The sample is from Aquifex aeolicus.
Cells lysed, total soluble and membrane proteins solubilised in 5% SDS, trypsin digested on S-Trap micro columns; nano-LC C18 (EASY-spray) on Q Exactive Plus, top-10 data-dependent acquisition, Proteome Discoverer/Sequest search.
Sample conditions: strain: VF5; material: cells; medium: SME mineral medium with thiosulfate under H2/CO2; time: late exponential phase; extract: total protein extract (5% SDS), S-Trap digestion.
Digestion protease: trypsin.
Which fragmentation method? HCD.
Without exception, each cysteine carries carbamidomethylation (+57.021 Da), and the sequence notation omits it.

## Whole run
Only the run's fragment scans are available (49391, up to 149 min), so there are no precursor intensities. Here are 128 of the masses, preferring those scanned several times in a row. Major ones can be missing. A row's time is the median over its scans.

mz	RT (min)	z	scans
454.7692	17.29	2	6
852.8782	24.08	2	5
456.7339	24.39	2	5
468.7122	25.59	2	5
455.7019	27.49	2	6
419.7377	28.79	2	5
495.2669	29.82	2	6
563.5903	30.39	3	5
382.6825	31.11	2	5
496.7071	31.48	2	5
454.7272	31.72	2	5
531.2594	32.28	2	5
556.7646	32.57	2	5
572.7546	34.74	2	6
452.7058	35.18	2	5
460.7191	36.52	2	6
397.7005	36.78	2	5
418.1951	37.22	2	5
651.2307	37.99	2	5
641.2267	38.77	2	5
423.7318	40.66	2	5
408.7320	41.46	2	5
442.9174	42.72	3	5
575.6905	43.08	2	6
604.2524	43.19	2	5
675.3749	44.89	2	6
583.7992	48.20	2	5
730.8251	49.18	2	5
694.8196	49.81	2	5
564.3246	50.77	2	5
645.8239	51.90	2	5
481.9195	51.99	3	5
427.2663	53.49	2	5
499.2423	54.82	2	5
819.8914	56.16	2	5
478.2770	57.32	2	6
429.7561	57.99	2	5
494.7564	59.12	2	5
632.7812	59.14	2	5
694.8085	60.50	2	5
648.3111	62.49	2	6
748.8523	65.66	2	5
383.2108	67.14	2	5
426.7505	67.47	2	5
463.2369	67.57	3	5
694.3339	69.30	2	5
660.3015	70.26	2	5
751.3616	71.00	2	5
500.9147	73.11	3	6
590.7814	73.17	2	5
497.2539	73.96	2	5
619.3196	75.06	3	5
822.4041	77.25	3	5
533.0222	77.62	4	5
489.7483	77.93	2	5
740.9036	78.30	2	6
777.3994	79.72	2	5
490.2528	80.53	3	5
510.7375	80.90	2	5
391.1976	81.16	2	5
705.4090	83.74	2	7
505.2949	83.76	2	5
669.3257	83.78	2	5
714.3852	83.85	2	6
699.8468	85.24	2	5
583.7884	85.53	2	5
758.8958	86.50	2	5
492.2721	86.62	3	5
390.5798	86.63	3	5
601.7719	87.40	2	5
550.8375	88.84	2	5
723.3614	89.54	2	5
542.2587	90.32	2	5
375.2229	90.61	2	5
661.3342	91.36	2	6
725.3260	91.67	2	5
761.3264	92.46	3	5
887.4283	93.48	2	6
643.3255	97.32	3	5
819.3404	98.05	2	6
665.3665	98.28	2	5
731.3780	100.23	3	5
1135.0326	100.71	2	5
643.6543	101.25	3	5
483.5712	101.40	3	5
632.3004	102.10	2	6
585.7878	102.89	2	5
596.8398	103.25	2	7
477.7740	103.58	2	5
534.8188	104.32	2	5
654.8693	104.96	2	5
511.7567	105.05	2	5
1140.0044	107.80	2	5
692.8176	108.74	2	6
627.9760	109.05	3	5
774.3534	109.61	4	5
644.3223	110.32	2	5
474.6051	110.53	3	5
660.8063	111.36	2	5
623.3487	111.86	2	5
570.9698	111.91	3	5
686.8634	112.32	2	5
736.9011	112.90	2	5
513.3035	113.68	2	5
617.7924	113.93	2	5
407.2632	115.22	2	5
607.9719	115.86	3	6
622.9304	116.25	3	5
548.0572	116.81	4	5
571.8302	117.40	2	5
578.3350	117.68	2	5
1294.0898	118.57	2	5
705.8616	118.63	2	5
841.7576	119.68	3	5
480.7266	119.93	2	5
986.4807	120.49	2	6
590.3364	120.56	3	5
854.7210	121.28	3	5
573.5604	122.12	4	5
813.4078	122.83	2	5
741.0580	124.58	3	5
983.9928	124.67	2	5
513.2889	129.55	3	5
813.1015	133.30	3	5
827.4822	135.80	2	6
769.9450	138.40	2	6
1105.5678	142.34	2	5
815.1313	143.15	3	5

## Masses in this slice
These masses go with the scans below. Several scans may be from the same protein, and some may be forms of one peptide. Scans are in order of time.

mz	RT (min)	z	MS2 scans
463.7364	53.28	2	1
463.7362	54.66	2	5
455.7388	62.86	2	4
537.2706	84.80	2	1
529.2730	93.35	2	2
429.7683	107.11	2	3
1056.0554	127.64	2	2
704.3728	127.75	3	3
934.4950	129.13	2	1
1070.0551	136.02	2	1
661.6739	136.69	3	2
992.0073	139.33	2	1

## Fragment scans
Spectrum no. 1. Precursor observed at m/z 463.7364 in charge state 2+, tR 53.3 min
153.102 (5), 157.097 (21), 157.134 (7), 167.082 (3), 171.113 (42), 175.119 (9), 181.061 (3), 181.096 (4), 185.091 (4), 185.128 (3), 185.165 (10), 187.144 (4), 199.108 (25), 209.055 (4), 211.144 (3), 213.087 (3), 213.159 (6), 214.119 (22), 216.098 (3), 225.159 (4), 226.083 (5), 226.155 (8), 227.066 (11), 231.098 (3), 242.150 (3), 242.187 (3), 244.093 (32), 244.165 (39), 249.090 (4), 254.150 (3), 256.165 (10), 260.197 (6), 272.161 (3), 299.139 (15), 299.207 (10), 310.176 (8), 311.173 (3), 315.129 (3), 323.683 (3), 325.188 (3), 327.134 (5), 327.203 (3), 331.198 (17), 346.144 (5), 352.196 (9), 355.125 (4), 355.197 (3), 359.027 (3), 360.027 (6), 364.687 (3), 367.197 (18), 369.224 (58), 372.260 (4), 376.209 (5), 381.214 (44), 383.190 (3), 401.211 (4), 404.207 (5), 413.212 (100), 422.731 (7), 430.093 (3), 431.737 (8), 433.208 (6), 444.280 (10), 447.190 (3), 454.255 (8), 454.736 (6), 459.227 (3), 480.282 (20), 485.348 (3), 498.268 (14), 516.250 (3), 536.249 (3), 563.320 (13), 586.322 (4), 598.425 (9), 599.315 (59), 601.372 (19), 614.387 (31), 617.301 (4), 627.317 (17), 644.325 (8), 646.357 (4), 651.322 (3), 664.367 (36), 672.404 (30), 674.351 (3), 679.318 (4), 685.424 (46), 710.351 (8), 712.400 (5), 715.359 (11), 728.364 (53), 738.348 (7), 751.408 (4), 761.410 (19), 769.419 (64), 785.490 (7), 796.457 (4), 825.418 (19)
Proposed peptide: TPTM(+15.99)LGYK (99%)
Source protein: Porin (aq_1862, O67714)
Matched peaks: 310.18 y2+, 367.20 y3+, 480.28 y4+, 627.32 y5+, 728.36 y6+, 364.69 y6++, 825.42 y7+, 413.21 y7++, 199.11 b2+, 447.19 b4+, 617.30 b6+, 563.32 y5-CH4SO+, 664.37 y6-CH4SO+, 710.35 y6-H2O+, 381.21 y7-CH4SO++, 404.21 y7-H2O++, 181.10 b2-H2O+, 383.19 b4-CH4SO+, 171.11 a2+, 272.16 a3+, 431.74 parent-CH4SO++, 346.14 int(PTM(+15.99)), 459.23 int(PTM(+15.99)L), 516.25 int(PTM(+15.99)LG)

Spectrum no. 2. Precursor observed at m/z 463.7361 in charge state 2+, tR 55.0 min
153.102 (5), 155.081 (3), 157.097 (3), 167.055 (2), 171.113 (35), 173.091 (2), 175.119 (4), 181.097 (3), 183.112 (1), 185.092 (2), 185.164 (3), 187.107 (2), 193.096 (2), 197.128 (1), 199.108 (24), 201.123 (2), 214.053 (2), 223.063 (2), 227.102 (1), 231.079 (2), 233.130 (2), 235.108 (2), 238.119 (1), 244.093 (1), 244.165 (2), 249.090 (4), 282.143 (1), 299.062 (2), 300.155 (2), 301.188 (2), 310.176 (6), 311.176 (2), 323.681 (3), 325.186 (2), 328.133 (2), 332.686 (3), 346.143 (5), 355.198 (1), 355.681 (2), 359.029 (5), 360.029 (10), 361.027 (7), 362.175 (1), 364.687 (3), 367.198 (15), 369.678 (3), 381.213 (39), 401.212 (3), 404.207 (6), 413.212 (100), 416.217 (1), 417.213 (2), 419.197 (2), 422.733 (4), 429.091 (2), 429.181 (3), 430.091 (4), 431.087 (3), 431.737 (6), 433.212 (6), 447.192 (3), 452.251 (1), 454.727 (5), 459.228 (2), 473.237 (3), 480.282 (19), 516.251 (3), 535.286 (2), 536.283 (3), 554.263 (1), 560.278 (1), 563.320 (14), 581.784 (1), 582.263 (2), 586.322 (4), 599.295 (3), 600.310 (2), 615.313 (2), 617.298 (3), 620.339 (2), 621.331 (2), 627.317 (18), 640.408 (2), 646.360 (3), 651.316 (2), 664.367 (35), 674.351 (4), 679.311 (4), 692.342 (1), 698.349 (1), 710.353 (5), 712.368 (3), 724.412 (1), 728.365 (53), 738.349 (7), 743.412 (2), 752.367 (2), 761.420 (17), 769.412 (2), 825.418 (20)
The same precursor as scan 1, but 2 min later. The peaks in common include that scan's y2+, y3+, y4+, y5+, y6+, y6++, y7+ and y7++.
Proposed peptide: TPTM(+15.99)LGYK (99%)
Source protein: Porin (aq_1862, O67714)
Matched peaks: 310.18 y2+, 367.20 y3+, 480.28 y4+, 627.32 y5+, 728.37 y6+, 364.69 y6++, 825.42 y7+, 413.21 y7++, 199.11 b2+, 300.16 b3+, 447.19 b4+, 560.28 b5+, 617.30 b6+, 563.32 y5-CH4SO+, 664.37 y6-CH4SO+, 710.35 y6-H2O+, 332.69 y6-CH4SO++, 355.68 y6-H2O++, 761.42 y7-CH4SO+, 381.21 y7-CH4SO++, 404.21 y7-H2O++, 181.10 b2-H2O+, 282.14 b3-H2O+, 429.18 b4-H2O+, 171.11 a2+, 419.20 a4+, 431.74 parent-CH4SO++, 454.73 parent-H2O++, 231.08 int(TM(+15.99)-H2O), 249.09 int(TM(+15.99)), 328.13 int(PTM(+15.99)-H2O), 346.14 int(PTM(+15.99)), 362.18 int(TM(+15.99)L), 459.23 int(PTM(+15.99)L), 516.25 int(PTM(+15.99)LG), 679.31 int(PTM(+15.99)LGY)

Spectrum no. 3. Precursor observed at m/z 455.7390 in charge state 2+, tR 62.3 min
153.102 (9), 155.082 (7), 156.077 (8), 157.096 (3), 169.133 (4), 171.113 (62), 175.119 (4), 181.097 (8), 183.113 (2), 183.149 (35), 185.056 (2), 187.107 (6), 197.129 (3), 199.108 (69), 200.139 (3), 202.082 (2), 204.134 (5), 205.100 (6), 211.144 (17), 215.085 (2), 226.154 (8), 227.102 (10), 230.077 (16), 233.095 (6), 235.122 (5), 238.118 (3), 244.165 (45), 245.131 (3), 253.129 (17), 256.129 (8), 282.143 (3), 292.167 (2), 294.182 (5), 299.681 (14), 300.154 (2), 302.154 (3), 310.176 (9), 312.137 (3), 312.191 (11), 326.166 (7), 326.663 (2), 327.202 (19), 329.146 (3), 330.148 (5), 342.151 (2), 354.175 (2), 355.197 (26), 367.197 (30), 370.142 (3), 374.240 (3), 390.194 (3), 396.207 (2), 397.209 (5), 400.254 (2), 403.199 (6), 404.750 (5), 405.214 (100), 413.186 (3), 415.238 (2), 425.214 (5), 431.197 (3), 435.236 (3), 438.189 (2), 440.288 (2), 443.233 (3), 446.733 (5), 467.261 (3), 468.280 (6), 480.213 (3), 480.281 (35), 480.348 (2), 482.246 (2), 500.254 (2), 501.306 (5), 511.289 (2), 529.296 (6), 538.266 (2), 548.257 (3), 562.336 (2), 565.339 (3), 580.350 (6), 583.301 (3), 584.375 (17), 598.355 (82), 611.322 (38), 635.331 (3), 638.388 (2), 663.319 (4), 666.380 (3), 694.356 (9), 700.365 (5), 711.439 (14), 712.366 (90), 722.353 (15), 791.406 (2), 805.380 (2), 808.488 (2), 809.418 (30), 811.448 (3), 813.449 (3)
Against scan 2, this peptide measures about 15.99 Da lighter. The peaks in common include scan 2's b2+, b3+, y2+, y3+ and y4+. Moved by the same mass, divided by the ion's charge: that scan's b4+ to 431.20, y5+ to 611.32, y6+ to 712.37, y7+ to 809.42, y7++ to 405.21.
Proposed peptide: TPTMLGYK (99%)
Source protein: Porin (aq_1862, O67714)
Matched peaks: 310.18 y2+, 367.20 y3+, 480.28 y4+, 611.32 y5+, 712.37 y6+, 809.42 y7+, 405.21 y7++, 199.11 b2+, 300.15 b3+, 431.20 b4+, 292.17 y2-H2O+, 694.36 y6-H2O+, 791.41 y7-H2O+, 396.21 y7-H2O++, 181.10 b2-H2O+, 282.14 b3-H2O+, 413.19 b4-H2O+, 171.11 a2+, 403.20 a4+, 446.73 parent-H2O++, 205.10 int(TM-CO), 215.09 int(TM-H2O), 233.10 int(TM), 245.13 int(ML), 302.15 int(MLG), 312.14 int(PTM-H2O), 330.15 int(PTM), 443.23 int(PTML), 500.25 int(PTMLG), 663.32 int(PTMLGY)

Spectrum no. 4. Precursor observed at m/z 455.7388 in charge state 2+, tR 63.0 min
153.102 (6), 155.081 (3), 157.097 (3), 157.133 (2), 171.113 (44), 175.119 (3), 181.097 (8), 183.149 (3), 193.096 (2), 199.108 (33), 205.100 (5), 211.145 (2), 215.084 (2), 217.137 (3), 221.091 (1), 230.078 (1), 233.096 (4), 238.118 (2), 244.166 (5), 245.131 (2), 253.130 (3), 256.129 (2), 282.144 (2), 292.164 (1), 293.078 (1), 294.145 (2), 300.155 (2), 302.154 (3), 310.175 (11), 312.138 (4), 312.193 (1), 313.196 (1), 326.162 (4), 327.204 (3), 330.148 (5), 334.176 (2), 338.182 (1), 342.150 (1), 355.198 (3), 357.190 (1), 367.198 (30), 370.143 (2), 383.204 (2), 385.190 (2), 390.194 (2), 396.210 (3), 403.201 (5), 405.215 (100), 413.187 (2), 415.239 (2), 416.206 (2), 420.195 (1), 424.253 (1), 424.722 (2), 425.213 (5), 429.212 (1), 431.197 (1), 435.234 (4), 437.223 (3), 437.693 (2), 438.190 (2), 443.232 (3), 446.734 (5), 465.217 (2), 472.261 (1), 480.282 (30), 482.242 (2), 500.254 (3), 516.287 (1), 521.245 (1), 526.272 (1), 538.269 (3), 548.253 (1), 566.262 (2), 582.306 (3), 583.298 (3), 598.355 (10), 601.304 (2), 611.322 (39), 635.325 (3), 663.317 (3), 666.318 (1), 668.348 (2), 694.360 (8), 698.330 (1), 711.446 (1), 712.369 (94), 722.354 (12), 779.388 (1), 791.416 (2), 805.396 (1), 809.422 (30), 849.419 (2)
The same precursor as scan 3. Recurring here: scan 3's b4+, y2+, y3+, y4+, y5+, y6+, y7+ and y7++.
Proposed peptide: TPTMLGYK (99%)
Source protein: Porin (aq_1862, O67714)
Matched peaks: 310.18 y2+, 367.20 y3+, 480.28 y4+, 611.32 y5+, 712.37 y6+, 809.42 y7+, 405.22 y7++, 199.11 b2+, 300.16 b3+, 431.20 b4+, 601.30 b6+, 292.16 y2-H2O+, 694.36 y6-H2O+, 791.42 y7-H2O+, 396.21 y7-H2O++, 181.10 b2-H2O+, 282.14 b3-H2O+, 413.19 b4-H2O+, 526.27 b5-H2O+, 171.11 a2+, 403.20 a4+, 446.73 parent-H2O++, 193.10 int(GY-CO), 205.10 int(TM-CO), 215.08 int(TM-H2O), 217.14 int(ML-CO), 221.09 int(GY), 233.10 int(TM), 245.13 int(ML), 302.15 int(MLG), 312.14 int(PTM-H2O), 330.15 int(PTM), 334.18 int(LGY), 443.23 int(PTML), 465.22 int(MLGY), 500.25 int(PTMLG), 663.32 int(PTMLGY)

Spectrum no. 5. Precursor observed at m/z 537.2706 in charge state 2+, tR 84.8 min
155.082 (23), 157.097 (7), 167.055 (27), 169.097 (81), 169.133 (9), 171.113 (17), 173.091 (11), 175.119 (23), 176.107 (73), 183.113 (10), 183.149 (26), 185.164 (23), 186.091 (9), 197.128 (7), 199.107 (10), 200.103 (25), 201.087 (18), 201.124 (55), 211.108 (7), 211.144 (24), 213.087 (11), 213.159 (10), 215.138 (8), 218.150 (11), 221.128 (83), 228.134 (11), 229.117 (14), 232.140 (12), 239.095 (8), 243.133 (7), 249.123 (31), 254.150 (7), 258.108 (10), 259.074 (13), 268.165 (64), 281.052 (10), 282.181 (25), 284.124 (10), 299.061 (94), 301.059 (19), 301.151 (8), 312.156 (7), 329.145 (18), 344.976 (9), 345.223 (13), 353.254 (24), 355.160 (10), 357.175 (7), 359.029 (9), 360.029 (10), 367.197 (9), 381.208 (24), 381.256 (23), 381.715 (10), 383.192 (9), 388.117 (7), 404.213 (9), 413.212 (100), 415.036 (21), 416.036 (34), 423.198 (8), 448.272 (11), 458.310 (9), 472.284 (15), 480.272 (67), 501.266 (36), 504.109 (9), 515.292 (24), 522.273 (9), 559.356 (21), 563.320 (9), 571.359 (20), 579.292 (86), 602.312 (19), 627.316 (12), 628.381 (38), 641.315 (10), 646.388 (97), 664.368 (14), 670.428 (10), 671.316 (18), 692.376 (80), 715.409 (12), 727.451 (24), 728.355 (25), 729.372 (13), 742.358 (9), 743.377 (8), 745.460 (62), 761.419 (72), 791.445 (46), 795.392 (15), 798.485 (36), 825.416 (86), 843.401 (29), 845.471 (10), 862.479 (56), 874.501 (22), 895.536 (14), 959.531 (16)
Proposed peptide: FTPTM(+15.99)LGYK (50%)
Source protein: Porin (aq_1862, O67714), if the peptide is right
Matched peaks: 367.20 y3+, 627.32 y5+, 825.42 y7+, 413.21 y7++, 249.12 b2+, 563.32 y5-CH4SO+, 664.37 y6-CH4SO+, 761.42 y7-CH4SO+, 221.13 a2+

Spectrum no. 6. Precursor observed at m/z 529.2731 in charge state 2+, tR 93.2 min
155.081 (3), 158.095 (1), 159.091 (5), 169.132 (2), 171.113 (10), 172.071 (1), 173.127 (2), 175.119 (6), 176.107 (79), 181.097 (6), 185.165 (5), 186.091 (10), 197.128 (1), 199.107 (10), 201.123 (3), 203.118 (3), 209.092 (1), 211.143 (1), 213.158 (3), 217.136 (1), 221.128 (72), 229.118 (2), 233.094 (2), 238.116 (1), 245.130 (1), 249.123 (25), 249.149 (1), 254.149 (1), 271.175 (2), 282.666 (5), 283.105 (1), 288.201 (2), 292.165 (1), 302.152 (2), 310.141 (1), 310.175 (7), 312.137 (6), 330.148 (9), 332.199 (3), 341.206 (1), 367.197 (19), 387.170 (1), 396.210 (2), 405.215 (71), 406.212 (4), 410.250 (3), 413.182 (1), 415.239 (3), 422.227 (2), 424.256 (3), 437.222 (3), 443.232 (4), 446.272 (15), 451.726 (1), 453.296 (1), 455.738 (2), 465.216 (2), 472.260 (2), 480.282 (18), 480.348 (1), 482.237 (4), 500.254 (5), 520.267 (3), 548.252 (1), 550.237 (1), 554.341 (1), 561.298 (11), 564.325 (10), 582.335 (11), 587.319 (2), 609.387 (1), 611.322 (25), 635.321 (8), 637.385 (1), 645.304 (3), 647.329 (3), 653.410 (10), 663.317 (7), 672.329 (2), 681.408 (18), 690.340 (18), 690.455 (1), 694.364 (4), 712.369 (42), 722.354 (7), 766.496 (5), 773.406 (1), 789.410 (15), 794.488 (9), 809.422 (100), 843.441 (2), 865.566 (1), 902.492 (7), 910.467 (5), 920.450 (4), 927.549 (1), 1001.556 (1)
Relative to scan 3, the neutral mass is about 147.07 Da heavier. Shared peaks include scan 3's y2+, y3+, y4+, y5+, y6+, y7+ and y7++.
Proposed peptide: FTPTMLGYK (99%)
Source protein: Porin (aq_1862, O67714)
Matched peaks: 310.18 y2+, 367.20 y3+, 480.28 y4+, 611.32 y5+, 712.37 y6+, 809.42 y7+, 405.22 y7++, 910.47 y8+, 455.74 y8++, 249.12 b2+, 292.17 y2-H2O+, 694.36 y6-H2O+, 396.21 y7-H2O++, 221.13 a2+, 520.27 parent-H2O++, 171.11 int(LG), 181.10 int(TP-H2O), 199.11 int(TP), 217.14 int(ML-CO), 233.09 int(TM), 245.13 int(ML), 302.15 int(MLG), 312.14 int(PTM-H2O), 330.15 int(PTM), 443.23 int(PTML), 465.22 int(MLGY), 500.25 int(PTMLG), 663.32 int(PTMLGY)

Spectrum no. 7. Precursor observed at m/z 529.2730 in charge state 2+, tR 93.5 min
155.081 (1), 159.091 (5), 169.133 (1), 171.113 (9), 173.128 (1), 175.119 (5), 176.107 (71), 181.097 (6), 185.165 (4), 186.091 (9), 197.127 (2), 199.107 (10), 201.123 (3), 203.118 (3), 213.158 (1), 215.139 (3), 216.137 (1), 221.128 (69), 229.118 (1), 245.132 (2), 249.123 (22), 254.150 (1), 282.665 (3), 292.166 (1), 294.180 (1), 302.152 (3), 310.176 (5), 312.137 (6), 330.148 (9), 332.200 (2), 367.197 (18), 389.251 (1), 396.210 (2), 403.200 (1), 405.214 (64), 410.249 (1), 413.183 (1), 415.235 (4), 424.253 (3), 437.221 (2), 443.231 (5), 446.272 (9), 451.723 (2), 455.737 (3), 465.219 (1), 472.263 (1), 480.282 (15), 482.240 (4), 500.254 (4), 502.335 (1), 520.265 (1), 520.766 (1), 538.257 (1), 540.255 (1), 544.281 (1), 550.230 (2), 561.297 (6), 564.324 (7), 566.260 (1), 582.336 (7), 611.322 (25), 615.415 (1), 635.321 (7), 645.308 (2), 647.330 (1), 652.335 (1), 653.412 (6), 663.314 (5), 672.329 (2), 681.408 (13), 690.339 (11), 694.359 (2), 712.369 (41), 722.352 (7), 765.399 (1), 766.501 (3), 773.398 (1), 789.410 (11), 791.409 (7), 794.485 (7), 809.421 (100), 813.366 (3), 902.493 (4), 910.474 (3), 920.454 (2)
Same precursor as scan 6 and at about the same time. The peaks in common include that scan's y3+, y4+, y5+, y6+, y7+, y7++, y8+ and y8++.
Proposed peptide: FTPTMLGYK (99%)
Source protein: Porin (aq_1862, O67714)
Matched peaks: 310.18 y2+, 367.20 y3+, 480.28 y4+, 611.32 y5+, 712.37 y6+, 809.42 y7+, 405.21 y7++, 910.47 y8+, 455.74 y8++, 249.12 b2+, 292.17 y2-H2O+, 694.36 y6-H2O+, 791.41 y7-H2O+, 396.21 y7-H2O++, 221.13 a2+, 520.27 parent-H2O++, 171.11 int(LG), 181.10 int(TP-H2O), 199.11 int(TP), 245.13 int(ML), 302.15 int(MLG), 312.14 int(PTM-H2O), 330.15 int(PTM), 403.20 int(TMLG), 443.23 int(PTML), 465.22 int(MLGY), 500.25 int(PTMLG), 663.31 int(PTMLGY), 520.77 parent-H2O++ M+1

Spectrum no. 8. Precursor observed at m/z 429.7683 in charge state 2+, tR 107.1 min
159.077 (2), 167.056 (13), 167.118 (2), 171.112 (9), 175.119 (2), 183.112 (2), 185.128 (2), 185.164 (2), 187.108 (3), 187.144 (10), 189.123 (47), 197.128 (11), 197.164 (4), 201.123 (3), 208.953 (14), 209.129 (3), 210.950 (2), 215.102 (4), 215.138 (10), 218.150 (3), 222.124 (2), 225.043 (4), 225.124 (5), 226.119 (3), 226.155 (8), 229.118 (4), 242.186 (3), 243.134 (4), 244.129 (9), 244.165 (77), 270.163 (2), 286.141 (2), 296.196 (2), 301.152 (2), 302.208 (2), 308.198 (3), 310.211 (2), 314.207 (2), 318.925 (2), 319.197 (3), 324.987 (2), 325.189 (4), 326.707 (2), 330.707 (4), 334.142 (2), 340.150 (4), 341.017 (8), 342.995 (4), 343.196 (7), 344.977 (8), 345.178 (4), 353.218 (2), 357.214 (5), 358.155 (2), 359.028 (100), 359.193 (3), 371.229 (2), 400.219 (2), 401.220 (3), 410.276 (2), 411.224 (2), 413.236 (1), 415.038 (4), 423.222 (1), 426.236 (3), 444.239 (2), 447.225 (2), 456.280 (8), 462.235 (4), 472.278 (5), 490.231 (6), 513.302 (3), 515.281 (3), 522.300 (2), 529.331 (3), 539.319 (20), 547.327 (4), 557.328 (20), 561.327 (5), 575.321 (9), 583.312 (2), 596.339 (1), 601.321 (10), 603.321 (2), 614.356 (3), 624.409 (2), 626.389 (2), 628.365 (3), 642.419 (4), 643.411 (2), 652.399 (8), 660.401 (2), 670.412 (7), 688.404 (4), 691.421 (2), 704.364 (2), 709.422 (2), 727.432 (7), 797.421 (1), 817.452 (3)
Proposed peptide: KDVLTIGL (98%)
Source protein: Porin (aq_1862, O67714)
Matched peaks: 189.12 y2+, 302.21 y3+, 244.13 b2+, 343.20 b3+, 456.28 b4+, 557.33 b5+, 670.41 b6+, 727.43 b7+, 171.11 y2-H2O+, 226.12 b2-H2O+, 325.19 b3-H2O+, 539.32 b5-H2O+, 270.16 b5-H2O++, 652.40 b6-H2O+, 326.71 b6-H2O++, 709.42 b7-H2O+, 529.33 a5+, 642.42 a6+, 296.20 int(VLT-H2O), 314.21 int(VLT)

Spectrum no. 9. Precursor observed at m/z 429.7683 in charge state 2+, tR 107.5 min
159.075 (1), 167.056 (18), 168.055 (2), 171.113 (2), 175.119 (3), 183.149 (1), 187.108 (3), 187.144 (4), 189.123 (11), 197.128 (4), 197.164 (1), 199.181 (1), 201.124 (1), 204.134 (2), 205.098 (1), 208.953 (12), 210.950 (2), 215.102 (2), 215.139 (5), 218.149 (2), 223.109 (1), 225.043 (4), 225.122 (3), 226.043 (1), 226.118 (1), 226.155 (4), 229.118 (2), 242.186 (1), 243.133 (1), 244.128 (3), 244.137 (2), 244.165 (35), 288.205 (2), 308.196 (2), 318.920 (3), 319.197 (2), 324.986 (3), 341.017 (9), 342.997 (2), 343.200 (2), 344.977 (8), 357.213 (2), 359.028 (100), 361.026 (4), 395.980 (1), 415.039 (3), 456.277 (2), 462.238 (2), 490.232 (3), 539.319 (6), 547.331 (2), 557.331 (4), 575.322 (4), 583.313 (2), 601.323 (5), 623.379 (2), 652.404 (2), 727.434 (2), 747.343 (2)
Same precursor as scan 8 and at about the same time. Shared peaks include that scan's b2+, b3+, b4+, b5+, b7+ and y2+.
Proposed peptide: KDVLTIGL (80%)
Source protein: Porin (aq_1862, O67714), if the peptide is right
Matched peaks: 189.12 y2+, 244.13 b2+, 343.20 b3+, 456.28 b4+, 557.33 b5+, 727.43 b7+, 171.11 y2-H2O+, 226.12 b2-H2O+, 539.32 b5-H2O+, 652.40 b6-H2O+

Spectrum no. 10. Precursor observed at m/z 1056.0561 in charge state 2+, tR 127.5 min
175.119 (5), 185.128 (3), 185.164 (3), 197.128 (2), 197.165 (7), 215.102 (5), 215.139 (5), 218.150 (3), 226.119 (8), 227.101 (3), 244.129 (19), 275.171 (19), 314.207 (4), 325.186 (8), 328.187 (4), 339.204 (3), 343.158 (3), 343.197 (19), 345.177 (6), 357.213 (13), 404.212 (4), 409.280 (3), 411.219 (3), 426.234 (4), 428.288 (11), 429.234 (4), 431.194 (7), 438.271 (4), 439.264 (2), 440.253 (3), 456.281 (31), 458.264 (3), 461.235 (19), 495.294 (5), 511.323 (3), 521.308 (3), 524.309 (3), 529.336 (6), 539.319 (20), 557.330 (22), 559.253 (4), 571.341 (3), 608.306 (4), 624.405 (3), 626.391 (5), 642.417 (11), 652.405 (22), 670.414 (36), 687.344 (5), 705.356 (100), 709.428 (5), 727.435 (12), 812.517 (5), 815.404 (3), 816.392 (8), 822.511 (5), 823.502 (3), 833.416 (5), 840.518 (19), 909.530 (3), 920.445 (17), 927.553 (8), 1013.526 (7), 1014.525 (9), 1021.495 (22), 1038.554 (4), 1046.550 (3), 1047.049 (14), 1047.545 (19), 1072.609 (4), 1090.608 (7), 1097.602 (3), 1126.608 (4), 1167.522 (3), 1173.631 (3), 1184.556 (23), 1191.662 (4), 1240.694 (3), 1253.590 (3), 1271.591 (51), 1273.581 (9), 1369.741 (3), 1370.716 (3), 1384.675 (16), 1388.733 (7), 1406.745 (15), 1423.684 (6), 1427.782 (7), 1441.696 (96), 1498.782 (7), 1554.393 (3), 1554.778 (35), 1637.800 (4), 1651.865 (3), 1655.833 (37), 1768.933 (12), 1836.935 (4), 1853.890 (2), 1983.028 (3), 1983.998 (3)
Compared with scan 8, this peptide measures about 1252.58 Da heavier. Recurring here: that scan's b2+, b3+, b4+, b5+, b6+ and b7+. Shifted by that mass: scan 8's y2+ to 1441.70 (y14+ here), y3+ to 1554.78 (y15+ here).
Proposed peptide: KDVLTIGLSYTSQPFGEGAK (99%)
Source protein: Porin (aq_1862, O67714)
Matched peaks: 218.15 y2+, 275.17 y3+, 404.21 y4+, 461.24 y5+, 608.31 y6+, 705.36 y7+, 833.42 y8+, 920.45 y9+, 1021.50 y10+, 1184.56 y11+, 1271.59 y12+, 1384.68 y13+, 1441.70 y14+, 1554.78 y15+, 1655.83 y16+, 244.13 b2+, 343.20 b3+, 456.28 b4+, 557.33 b5+, 670.41 b6+, 727.44 b7+, 840.52 b8+, 927.55 b9+, 1090.61 b10+, 1191.66 b11+, 1406.75 b13+, 1836.94 b17+, 687.34 y7-H2O+, 815.40 y8-H2O+, 816.39 y8-NH3+, 1167.52 y11-NH3+, 1253.59 y12-H2O+, 1423.68 y14-H2O+, 226.12 b2-H2O+, 227.10 b2-NH3+, 325.19 b3-H2O+, 438.27 b4-H2O+, 539.32 b5-H2O+, 652.41 b6-H2O+, 709.43 b7-H2O+, 822.51 b8-H2O+, 1072.61 b10-H2O+, 1388.73 b13-H2O+, 428.29 a4+, 529.34 a5+, 642.42 a6+, 1047.05 parent-H2O++, 1047.55 parent-NH3++, 197.13 int(LT-H2O), 215.10 int(DV), 215.14 int(LT), 314.21 int(VLT), 328.19 int(DVL), 429.23 int(DVLT), 431.19 int(PFGE), 559.25 int(PFGEGA)

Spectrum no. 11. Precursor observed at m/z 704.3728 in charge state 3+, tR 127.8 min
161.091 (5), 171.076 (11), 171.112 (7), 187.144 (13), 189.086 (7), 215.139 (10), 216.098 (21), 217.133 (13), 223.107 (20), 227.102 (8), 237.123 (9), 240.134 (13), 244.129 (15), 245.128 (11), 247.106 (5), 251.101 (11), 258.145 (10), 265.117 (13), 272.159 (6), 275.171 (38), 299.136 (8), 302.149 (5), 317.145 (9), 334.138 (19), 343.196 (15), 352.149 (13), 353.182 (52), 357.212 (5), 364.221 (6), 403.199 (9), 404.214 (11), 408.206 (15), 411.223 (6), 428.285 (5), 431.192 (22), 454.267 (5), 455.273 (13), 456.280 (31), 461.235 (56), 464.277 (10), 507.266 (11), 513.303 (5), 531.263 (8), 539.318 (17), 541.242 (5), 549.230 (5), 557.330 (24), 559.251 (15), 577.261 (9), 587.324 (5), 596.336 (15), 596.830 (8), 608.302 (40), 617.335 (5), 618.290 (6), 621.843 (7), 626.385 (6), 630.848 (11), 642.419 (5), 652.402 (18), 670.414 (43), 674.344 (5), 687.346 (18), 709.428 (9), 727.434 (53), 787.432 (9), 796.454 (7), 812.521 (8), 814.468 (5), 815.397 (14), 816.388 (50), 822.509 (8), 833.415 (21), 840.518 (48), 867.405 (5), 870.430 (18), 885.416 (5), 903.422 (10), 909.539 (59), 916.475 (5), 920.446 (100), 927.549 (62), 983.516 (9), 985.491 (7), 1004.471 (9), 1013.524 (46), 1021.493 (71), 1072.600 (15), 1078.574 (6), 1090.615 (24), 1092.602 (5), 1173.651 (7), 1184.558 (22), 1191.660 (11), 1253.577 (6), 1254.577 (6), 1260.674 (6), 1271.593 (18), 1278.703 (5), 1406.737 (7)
Same neutral mass as scan 10, at another charge and at about the same time. The peaks in common include scan 10's y4+, y5+, y6+, y8+, y9+, y10+, y11+ and y12+.
Proposed peptide: KDVLTIGLSYTSQPFGEGAK (99%)
Source protein: Porin (aq_1862, O67714)
Matched peaks: 275.17 y3+, 404.21 y4+, 461.24 y5+, 608.30 y6+, 353.18 y7++, 833.42 y8+, 920.45 y9+, 1021.49 y10+, 1184.56 y11+, 1271.59 y12+, 244.13 b2+, 343.20 b3+, 456.28 b4+, 557.33 b5+, 670.41 b6+, 727.43 b7+, 364.22 b7++, 840.52 b8+, 927.55 b9+, 464.28 b9++, 1090.62 b10+, 1191.66 b11+, 596.34 b11++, 1278.70 b12+, 258.15 y3-NH3+, 687.35 y7-H2O+, 815.40 y8-H2O+, 816.39 y8-NH3+, 408.21 y8-H2O++, 903.42 y9-NH3+, 1004.47 y10-NH3+, 1253.58 y12-H2O+, 227.10 b2-NH3+, 539.32 b5-H2O+, 652.40 b6-H2O+, 709.43 b7-H2O+, 822.51 b8-H2O+, 909.54 b9-H2O+, 455.27 b9-H2O++, 1072.60 b10-H2O+, 1173.65 b11-H2O+, 587.32 b11-H2O++, 1260.67 b12-H2O+, 630.85 b12-H2O++, 428.29 a4+, 642.42 a6+, 812.52 a8+, 161.09 int(TS-CO), 171.08 int(TS-H2O), 171.11 int(IG), 187.14 int(LT-CO), 189.09 int(TS), 215.14 int(LT), 216.10 int(SQ), 217.13 int(PF-CO), 223.11 int(SY-CO), 237.12 int(YT-CO), 245.13 int(PF), 247.11 int(YT-H2O), 251.10 int(SY), 265.12 int(YT), 272.16 int(TIG), 299.14 int(TSQ-H2O), 302.15 int(PFG), 317.15 int(TSQ), 334.14 int(FGE), 352.15 int(SYT), 431.19 int(PFGE), 559.25 int(PFGEGA), 1254.58 y12-H2O+ M+1

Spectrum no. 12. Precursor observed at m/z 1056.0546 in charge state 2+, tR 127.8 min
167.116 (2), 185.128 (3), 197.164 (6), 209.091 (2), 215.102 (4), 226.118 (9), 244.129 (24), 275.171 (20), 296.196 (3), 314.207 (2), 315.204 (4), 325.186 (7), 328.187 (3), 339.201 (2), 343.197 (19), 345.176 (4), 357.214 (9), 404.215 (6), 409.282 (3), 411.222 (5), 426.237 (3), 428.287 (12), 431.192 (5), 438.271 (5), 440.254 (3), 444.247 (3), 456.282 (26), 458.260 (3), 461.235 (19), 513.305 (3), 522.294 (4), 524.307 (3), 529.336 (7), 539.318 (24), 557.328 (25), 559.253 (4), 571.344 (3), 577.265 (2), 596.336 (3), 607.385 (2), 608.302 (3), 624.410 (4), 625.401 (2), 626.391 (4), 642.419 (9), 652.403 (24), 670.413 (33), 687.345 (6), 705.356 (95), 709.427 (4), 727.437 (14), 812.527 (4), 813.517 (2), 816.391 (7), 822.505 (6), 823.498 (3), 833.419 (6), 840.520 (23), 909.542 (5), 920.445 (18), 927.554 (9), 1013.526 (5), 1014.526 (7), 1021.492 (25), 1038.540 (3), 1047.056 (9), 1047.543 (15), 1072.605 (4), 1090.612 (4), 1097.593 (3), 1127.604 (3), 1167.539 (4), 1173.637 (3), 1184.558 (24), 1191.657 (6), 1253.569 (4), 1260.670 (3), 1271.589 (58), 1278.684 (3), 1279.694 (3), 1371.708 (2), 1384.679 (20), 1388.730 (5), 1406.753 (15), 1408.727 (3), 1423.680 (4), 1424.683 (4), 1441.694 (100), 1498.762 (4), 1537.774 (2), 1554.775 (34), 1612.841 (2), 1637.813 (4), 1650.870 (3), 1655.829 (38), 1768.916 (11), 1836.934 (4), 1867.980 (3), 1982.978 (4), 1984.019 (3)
The same neutral mass as scan 11, at another charge and at about the same time. The peaks in common include that scan's y4+, y5+, y6+, y8+, y9+, y10+, y11+ and y12+.
Proposed peptide: KDVLTIGLSYTSQPFGEGAK (99%)
Source protein: Porin (aq_1862, O67714)
Matched peaks: 275.17 y3+, 404.22 y4+, 461.24 y5+, 608.30 y6+, 705.36 y7+, 833.42 y8+, 920.45 y9+, 1021.49 y10+, 1184.56 y11+, 1271.59 y12+, 1384.68 y13+, 1441.69 y14+, 1554.78 y15+, 1655.83 y16+, 1768.92 y17+, 1867.98 y18+, 244.13 b2+, 343.20 b3+, 456.28 b4+, 557.33 b5+, 670.41 b6+, 727.44 b7+, 840.52 b8+, 927.55 b9+, 1090.61 b10+, 1191.66 b11+, 596.34 b11++, 1278.68 b12+, 1406.75 b13+, 1650.87 b15+, 1836.93 b17+, 687.35 y7-H2O+, 816.39 y8-NH3+, 1167.54 y11-NH3+, 1253.57 y12-H2O+, 1423.68 y14-H2O+, 1637.81 y16-H2O+, 226.12 b2-H2O+, 325.19 b3-H2O+, 438.27 b4-H2O+, 539.32 b5-H2O+, 652.40 b6-H2O+, 709.43 b7-H2O+, 822.51 b8-H2O+, 823.50 b8-NH3+, 909.54 b9-H2O+, 1072.61 b10-H2O+, 1260.67 b12-H2O+, 1388.73 b13-H2O+, 315.20 a3+, 428.29 a4+, 529.34 a5+, 642.42 a6+, 812.53 a8+, 1047.06 parent-H2O++, 1047.54 parent-NH3++, 215.10 int(DV), 296.20 int(VLT-H2O), 314.21 int(VLT), 328.19 int(DVL), 431.19 int(PFGE), 559.25 int(PFGEGA), 1279.69 b12+ M+1, 1424.68 y14-H2O+ M+1

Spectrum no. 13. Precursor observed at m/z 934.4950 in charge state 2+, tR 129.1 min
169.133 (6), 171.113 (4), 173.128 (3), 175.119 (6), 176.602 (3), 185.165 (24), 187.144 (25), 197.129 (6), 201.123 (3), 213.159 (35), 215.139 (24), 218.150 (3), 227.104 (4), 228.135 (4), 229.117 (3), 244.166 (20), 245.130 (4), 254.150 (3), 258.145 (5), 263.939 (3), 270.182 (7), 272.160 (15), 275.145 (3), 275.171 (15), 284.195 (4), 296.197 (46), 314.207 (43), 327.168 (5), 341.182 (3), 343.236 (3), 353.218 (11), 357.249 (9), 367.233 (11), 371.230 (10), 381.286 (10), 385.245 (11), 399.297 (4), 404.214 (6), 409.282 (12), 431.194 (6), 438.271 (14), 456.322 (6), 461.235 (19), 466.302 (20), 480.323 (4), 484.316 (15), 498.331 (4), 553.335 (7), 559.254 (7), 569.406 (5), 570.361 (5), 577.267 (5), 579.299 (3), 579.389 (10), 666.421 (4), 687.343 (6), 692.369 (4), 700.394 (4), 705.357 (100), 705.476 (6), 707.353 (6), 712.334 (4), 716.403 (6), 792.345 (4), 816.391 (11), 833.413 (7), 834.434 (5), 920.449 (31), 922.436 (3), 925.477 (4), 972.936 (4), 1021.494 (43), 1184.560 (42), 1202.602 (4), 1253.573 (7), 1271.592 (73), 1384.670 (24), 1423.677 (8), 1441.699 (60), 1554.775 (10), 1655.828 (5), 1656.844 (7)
Compared with scan 12, the neutral mass is about 243.12 Da lighter. Recurring here: scan 12's y9+, y10+, y11+, y12+, y13+, y14+, y15+ and y16+. Shifted by that mass: that scan's b4+ to 213.16 (b2+ here), b5+ to 314.21 (b3+ here), b7+ to 484.32 (b5+ here).
Proposed peptide: VLTIGLSYTSQPFGEGAK (99%)
Source protein: Porin (aq_1862, O67714)
Matched peaks: 218.15 y2+, 275.17 y3+, 404.21 y4+, 461.24 y5+, 705.36 y7+, 833.41 y8+, 920.45 y9+, 1021.49 y10+, 1184.56 y11+, 1271.59 y12+, 1384.67 y13+, 1441.70 y14+, 1554.78 y15+, 1655.83 y16+, 213.16 b2+, 314.21 b3+, 484.32 b5+, 201.12 y2-NH3+, 258.15 y3-NH3+, 687.34 y7-H2O+, 816.39 y8-NH3+, 1253.57 y12-H2O+, 1423.68 y14-H2O+, 296.20 b3-H2O+, 409.28 b4-H2O+, 466.30 b5-H2O+, 579.39 b6-H2O+, 666.42 b7-H2O+, 185.17 a2+, 456.32 a5+, 171.11 int(IG), 187.14 int(LT-CO), 197.13 int(LT-H2O), 215.14 int(LT), 245.13 int(PF), 254.15 int(TIG-H2O), 272.16 int(TIG), 284.20 int(IGL), 371.23 int(IGLS), 385.25 int(LTIG), 431.19 int(PFGE), 559.25 int(PFGEGA), 1656.84 y16+ M+1

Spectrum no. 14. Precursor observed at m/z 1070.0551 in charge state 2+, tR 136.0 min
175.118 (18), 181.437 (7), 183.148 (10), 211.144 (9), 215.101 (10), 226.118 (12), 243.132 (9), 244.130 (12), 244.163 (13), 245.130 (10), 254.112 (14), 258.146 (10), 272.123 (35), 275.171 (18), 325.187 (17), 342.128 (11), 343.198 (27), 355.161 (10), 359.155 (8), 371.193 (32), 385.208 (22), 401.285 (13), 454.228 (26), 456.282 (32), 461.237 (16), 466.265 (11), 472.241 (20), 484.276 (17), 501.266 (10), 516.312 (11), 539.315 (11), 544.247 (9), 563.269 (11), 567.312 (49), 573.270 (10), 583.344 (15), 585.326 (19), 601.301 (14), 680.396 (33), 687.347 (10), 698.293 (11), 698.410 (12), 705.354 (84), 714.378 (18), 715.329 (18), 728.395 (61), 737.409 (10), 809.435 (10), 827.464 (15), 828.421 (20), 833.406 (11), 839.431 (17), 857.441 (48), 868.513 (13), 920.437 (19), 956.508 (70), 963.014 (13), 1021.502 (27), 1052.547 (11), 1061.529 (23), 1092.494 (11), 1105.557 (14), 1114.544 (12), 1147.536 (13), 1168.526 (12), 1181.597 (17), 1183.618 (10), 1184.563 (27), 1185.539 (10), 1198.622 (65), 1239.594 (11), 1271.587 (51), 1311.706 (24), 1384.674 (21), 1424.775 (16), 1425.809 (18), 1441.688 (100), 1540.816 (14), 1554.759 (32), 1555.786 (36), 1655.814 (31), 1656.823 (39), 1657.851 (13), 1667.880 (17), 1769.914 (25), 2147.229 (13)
Compared with scan 10, this peptide measures about 28.00 Da heavier. The peaks in common include that scan's y9+, y10+, y11+, y12+, y13+, y14+, y15+ and y16+. Shifted by that mass: that scan's b2+ to 272.12, b3+ to 371.19, b4+ to 484.28, b5+ to 585.33, b6+ to 698.41.
Proposed peptide: (+27.99)-KDVLTIGLSYTSQPFGEGAK (85%)
Source protein: Porin (aq_1862, O67714)
Matched peaks: 275.17 y3+, 461.24 y5+, 705.35 y7+, 833.41 y8+, 920.44 y9+, 1021.50 y10+, 1184.56 y11+, 1271.59 y12+, 1384.67 y13+, 1441.69 y14+, 1554.76 y15+, 1655.81 y16+, 828.42 y16++, 272.12 b2+, 371.19 b3+, 484.28 b4+, 585.33 b5+, 698.41 b6+, 868.51 b8+, 258.15 y3-NH3+, 687.35 y7-H2O+, 254.11 b2-H2O+, 466.27 b4-H2O+, 567.31 b5-H2O+, 680.40 b6-H2O+, 737.41 b7-H2O+, 244.13 a2+, 343.20 a3+, 456.28 a4+, 1061.53 parent-NH3++, 215.10 int(DV), 226.12 int(QP), 245.13 int(PF), 1656.82 y16+ M+1

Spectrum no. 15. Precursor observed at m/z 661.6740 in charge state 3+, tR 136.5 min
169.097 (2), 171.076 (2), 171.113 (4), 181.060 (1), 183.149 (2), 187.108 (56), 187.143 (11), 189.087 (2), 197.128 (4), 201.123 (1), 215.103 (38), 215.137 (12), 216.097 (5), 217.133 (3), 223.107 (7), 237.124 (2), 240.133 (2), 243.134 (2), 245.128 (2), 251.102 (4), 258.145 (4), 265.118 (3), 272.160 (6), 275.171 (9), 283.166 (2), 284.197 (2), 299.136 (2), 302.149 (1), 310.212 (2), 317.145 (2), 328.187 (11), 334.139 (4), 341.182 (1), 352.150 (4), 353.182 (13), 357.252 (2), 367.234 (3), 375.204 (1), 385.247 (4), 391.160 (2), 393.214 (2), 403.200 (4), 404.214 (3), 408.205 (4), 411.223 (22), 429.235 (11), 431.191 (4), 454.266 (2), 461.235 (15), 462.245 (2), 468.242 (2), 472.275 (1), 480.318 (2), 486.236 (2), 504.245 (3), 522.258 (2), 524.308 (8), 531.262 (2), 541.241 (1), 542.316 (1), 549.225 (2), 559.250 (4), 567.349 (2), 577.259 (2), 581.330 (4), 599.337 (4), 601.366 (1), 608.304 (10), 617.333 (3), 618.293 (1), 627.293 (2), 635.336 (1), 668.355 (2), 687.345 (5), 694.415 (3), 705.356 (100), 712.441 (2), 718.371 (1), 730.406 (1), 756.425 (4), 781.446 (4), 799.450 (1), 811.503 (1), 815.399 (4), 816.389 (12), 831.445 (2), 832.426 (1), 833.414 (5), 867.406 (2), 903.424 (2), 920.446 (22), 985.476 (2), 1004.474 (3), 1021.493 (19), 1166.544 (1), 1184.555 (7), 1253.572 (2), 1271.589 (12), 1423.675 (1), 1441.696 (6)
Against scan 13, this peptide measures about 115.02 Da heavier. Recurring here: that scan's y5+, y7+, y8+, y9+, y10+, y11+, y12+ and y14+. Moved by the same mass: scan 13's b2+ to 328.19 (b3+ here), b3+ to 429.24 (b4+ here), b5+ to 599.34 (b6+ here).
Proposed peptide: DVLTIGLSYTSQPFGEGAK (99%)
Source protein: Porin (aq_1862, O67714)
Matched peaks: 275.17 y3+, 404.21 y4+, 461.24 y5+, 608.30 y6+, 705.36 y7+, 353.18 y7++, 833.41 y8+, 920.45 y9+, 1021.49 y10+, 1184.56 y11+, 1271.59 y12+, 1441.70 y14+, 215.10 b2+, 328.19 b3+, 429.24 b4+, 542.32 b5+, 599.34 b6+, 799.45 b8+, 201.12 y2-NH3+, 258.15 y3-NH3+, 687.35 y7-H2O+, 815.40 y8-H2O+, 816.39 y8-NH3+, 408.21 y8-H2O++, 903.42 y9-NH3+, 1004.47 y10-NH3+, 1166.54 y11-H2O+, 1253.57 y12-H2O+, 627.29 y12-H2O++, 1423.68 y14-H2O+, 411.22 b4-H2O+, 524.31 b5-H2O+, 581.33 b6-H2O+, 694.42 b7-H2O+, 781.45 b8-H2O+, 187.11 a2+, 171.08 int(TS-H2O), 171.11 int(IG), 187.14 int(LT-CO), 189.09 int(TS), 197.13 int(LT-H2O), 215.14 int(LT), 216.10 int(SQ), 217.13 int(PF-CO), 223.11 int(SY-CO), 237.12 int(YT-CO), 245.13 int(PF), 251.10 int(SY), 265.12 int(YT), 272.16 int(TIG), 284.20 int(IGL), 299.14 int(TSQ-H2O), 302.15 int(PFG), 317.15 int(TSQ), 334.14 int(FGE), 352.15 int(SYT), 385.25 int(LTIG), 391.16 int(FGEG), 431.19 int(PFGE), 559.25 int(PFGEGA)

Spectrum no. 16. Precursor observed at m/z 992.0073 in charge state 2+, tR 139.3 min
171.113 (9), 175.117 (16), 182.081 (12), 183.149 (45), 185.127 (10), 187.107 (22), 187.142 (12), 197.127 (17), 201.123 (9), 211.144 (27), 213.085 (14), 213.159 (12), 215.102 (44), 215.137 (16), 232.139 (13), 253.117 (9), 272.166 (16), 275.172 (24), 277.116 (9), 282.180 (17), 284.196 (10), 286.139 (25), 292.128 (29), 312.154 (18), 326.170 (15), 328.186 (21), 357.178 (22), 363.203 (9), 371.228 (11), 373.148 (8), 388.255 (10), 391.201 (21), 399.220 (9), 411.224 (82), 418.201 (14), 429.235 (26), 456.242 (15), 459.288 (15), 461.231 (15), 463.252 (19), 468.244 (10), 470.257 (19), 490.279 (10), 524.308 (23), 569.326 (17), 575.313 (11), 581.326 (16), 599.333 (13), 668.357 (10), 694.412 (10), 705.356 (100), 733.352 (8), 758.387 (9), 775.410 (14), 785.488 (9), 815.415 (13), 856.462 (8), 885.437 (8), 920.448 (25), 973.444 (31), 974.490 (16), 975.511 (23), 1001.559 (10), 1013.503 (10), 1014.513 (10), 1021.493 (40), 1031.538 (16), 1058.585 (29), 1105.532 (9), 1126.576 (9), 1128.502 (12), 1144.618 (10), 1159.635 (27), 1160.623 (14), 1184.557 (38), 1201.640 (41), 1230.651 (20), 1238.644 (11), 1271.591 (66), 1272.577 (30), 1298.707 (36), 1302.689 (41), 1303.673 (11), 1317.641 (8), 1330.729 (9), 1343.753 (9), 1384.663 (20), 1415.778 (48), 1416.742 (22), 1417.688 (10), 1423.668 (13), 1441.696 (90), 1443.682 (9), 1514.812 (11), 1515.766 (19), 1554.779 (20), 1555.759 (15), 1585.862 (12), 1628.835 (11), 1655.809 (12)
Same neutral mass as scan 15, in a different charge state, but 3 min later. The peaks in common include that scan's y3+, y5+, y7+, y9+, y10+, y11+, y12+ and y14+.
Proposed peptide: DVLTIGLSYTSQPFGEGAK (99%)
Source protein: Porin (aq_1862, O67714)
Matched peaks: 275.17 y3+, 461.23 y5+, 705.36 y7+, 920.45 y9+, 1021.49 y10+, 1184.56 y11+, 1271.59 y12+, 1384.66 y13+, 1441.70 y14+, 1554.78 y15+, 215.10 b2+, 328.19 b3+, 429.24 b4+, 599.33 b6+, 201.12 y2-NH3+, 411.22 b4-H2O+, 524.31 b5-H2O+, 581.33 b6-H2O+, 694.41 b7-H2O+, 187.11 a2+, 284.20 int(IGL), 371.23 int(IGLS)

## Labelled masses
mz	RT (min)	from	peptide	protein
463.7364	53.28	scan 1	TPTM(+15.99)LGYK	Porin (O67714)
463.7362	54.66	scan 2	TPTM(+15.99)LGYK	Porin (O67714)
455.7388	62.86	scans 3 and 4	TPTMLGYK	Porin (O67714)
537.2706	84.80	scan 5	FTPTM(+15.99)LGYK (only a guess)	Porin (O67714), if the peptide is right
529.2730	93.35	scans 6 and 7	FTPTMLGYK	Porin (O67714)
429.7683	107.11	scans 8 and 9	KDVLTIGL	Porin (O67714)
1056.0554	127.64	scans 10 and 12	KDVLTIGLSYTSQPFGEGAK	Porin (O67714)
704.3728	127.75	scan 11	KDVLTIGLSYTSQPFGEGAK	Porin (O67714)
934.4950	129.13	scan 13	VLTIGLSYTSQPFGEGAK	Porin (O67714)
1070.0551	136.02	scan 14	(+27.99)-KDVLTIGLSYTSQPFGEGAK	Porin (O67714)
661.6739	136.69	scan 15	DVLTIGLSYTSQPFGEGAK	Porin (O67714)
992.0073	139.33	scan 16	DVLTIGLSYTSQPFGEGAK	Porin (O67714)

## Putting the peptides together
- Scans 1, 2, 3, 4, 6, 7, 8, 10, 11, 12, 13, 14, 15 and 16: 6 peptides of Porin (aq_1862, O67714). These scans cover residues 213-221 and 236-255 of its 385 residues. Scans 5 and 9 may belong here too.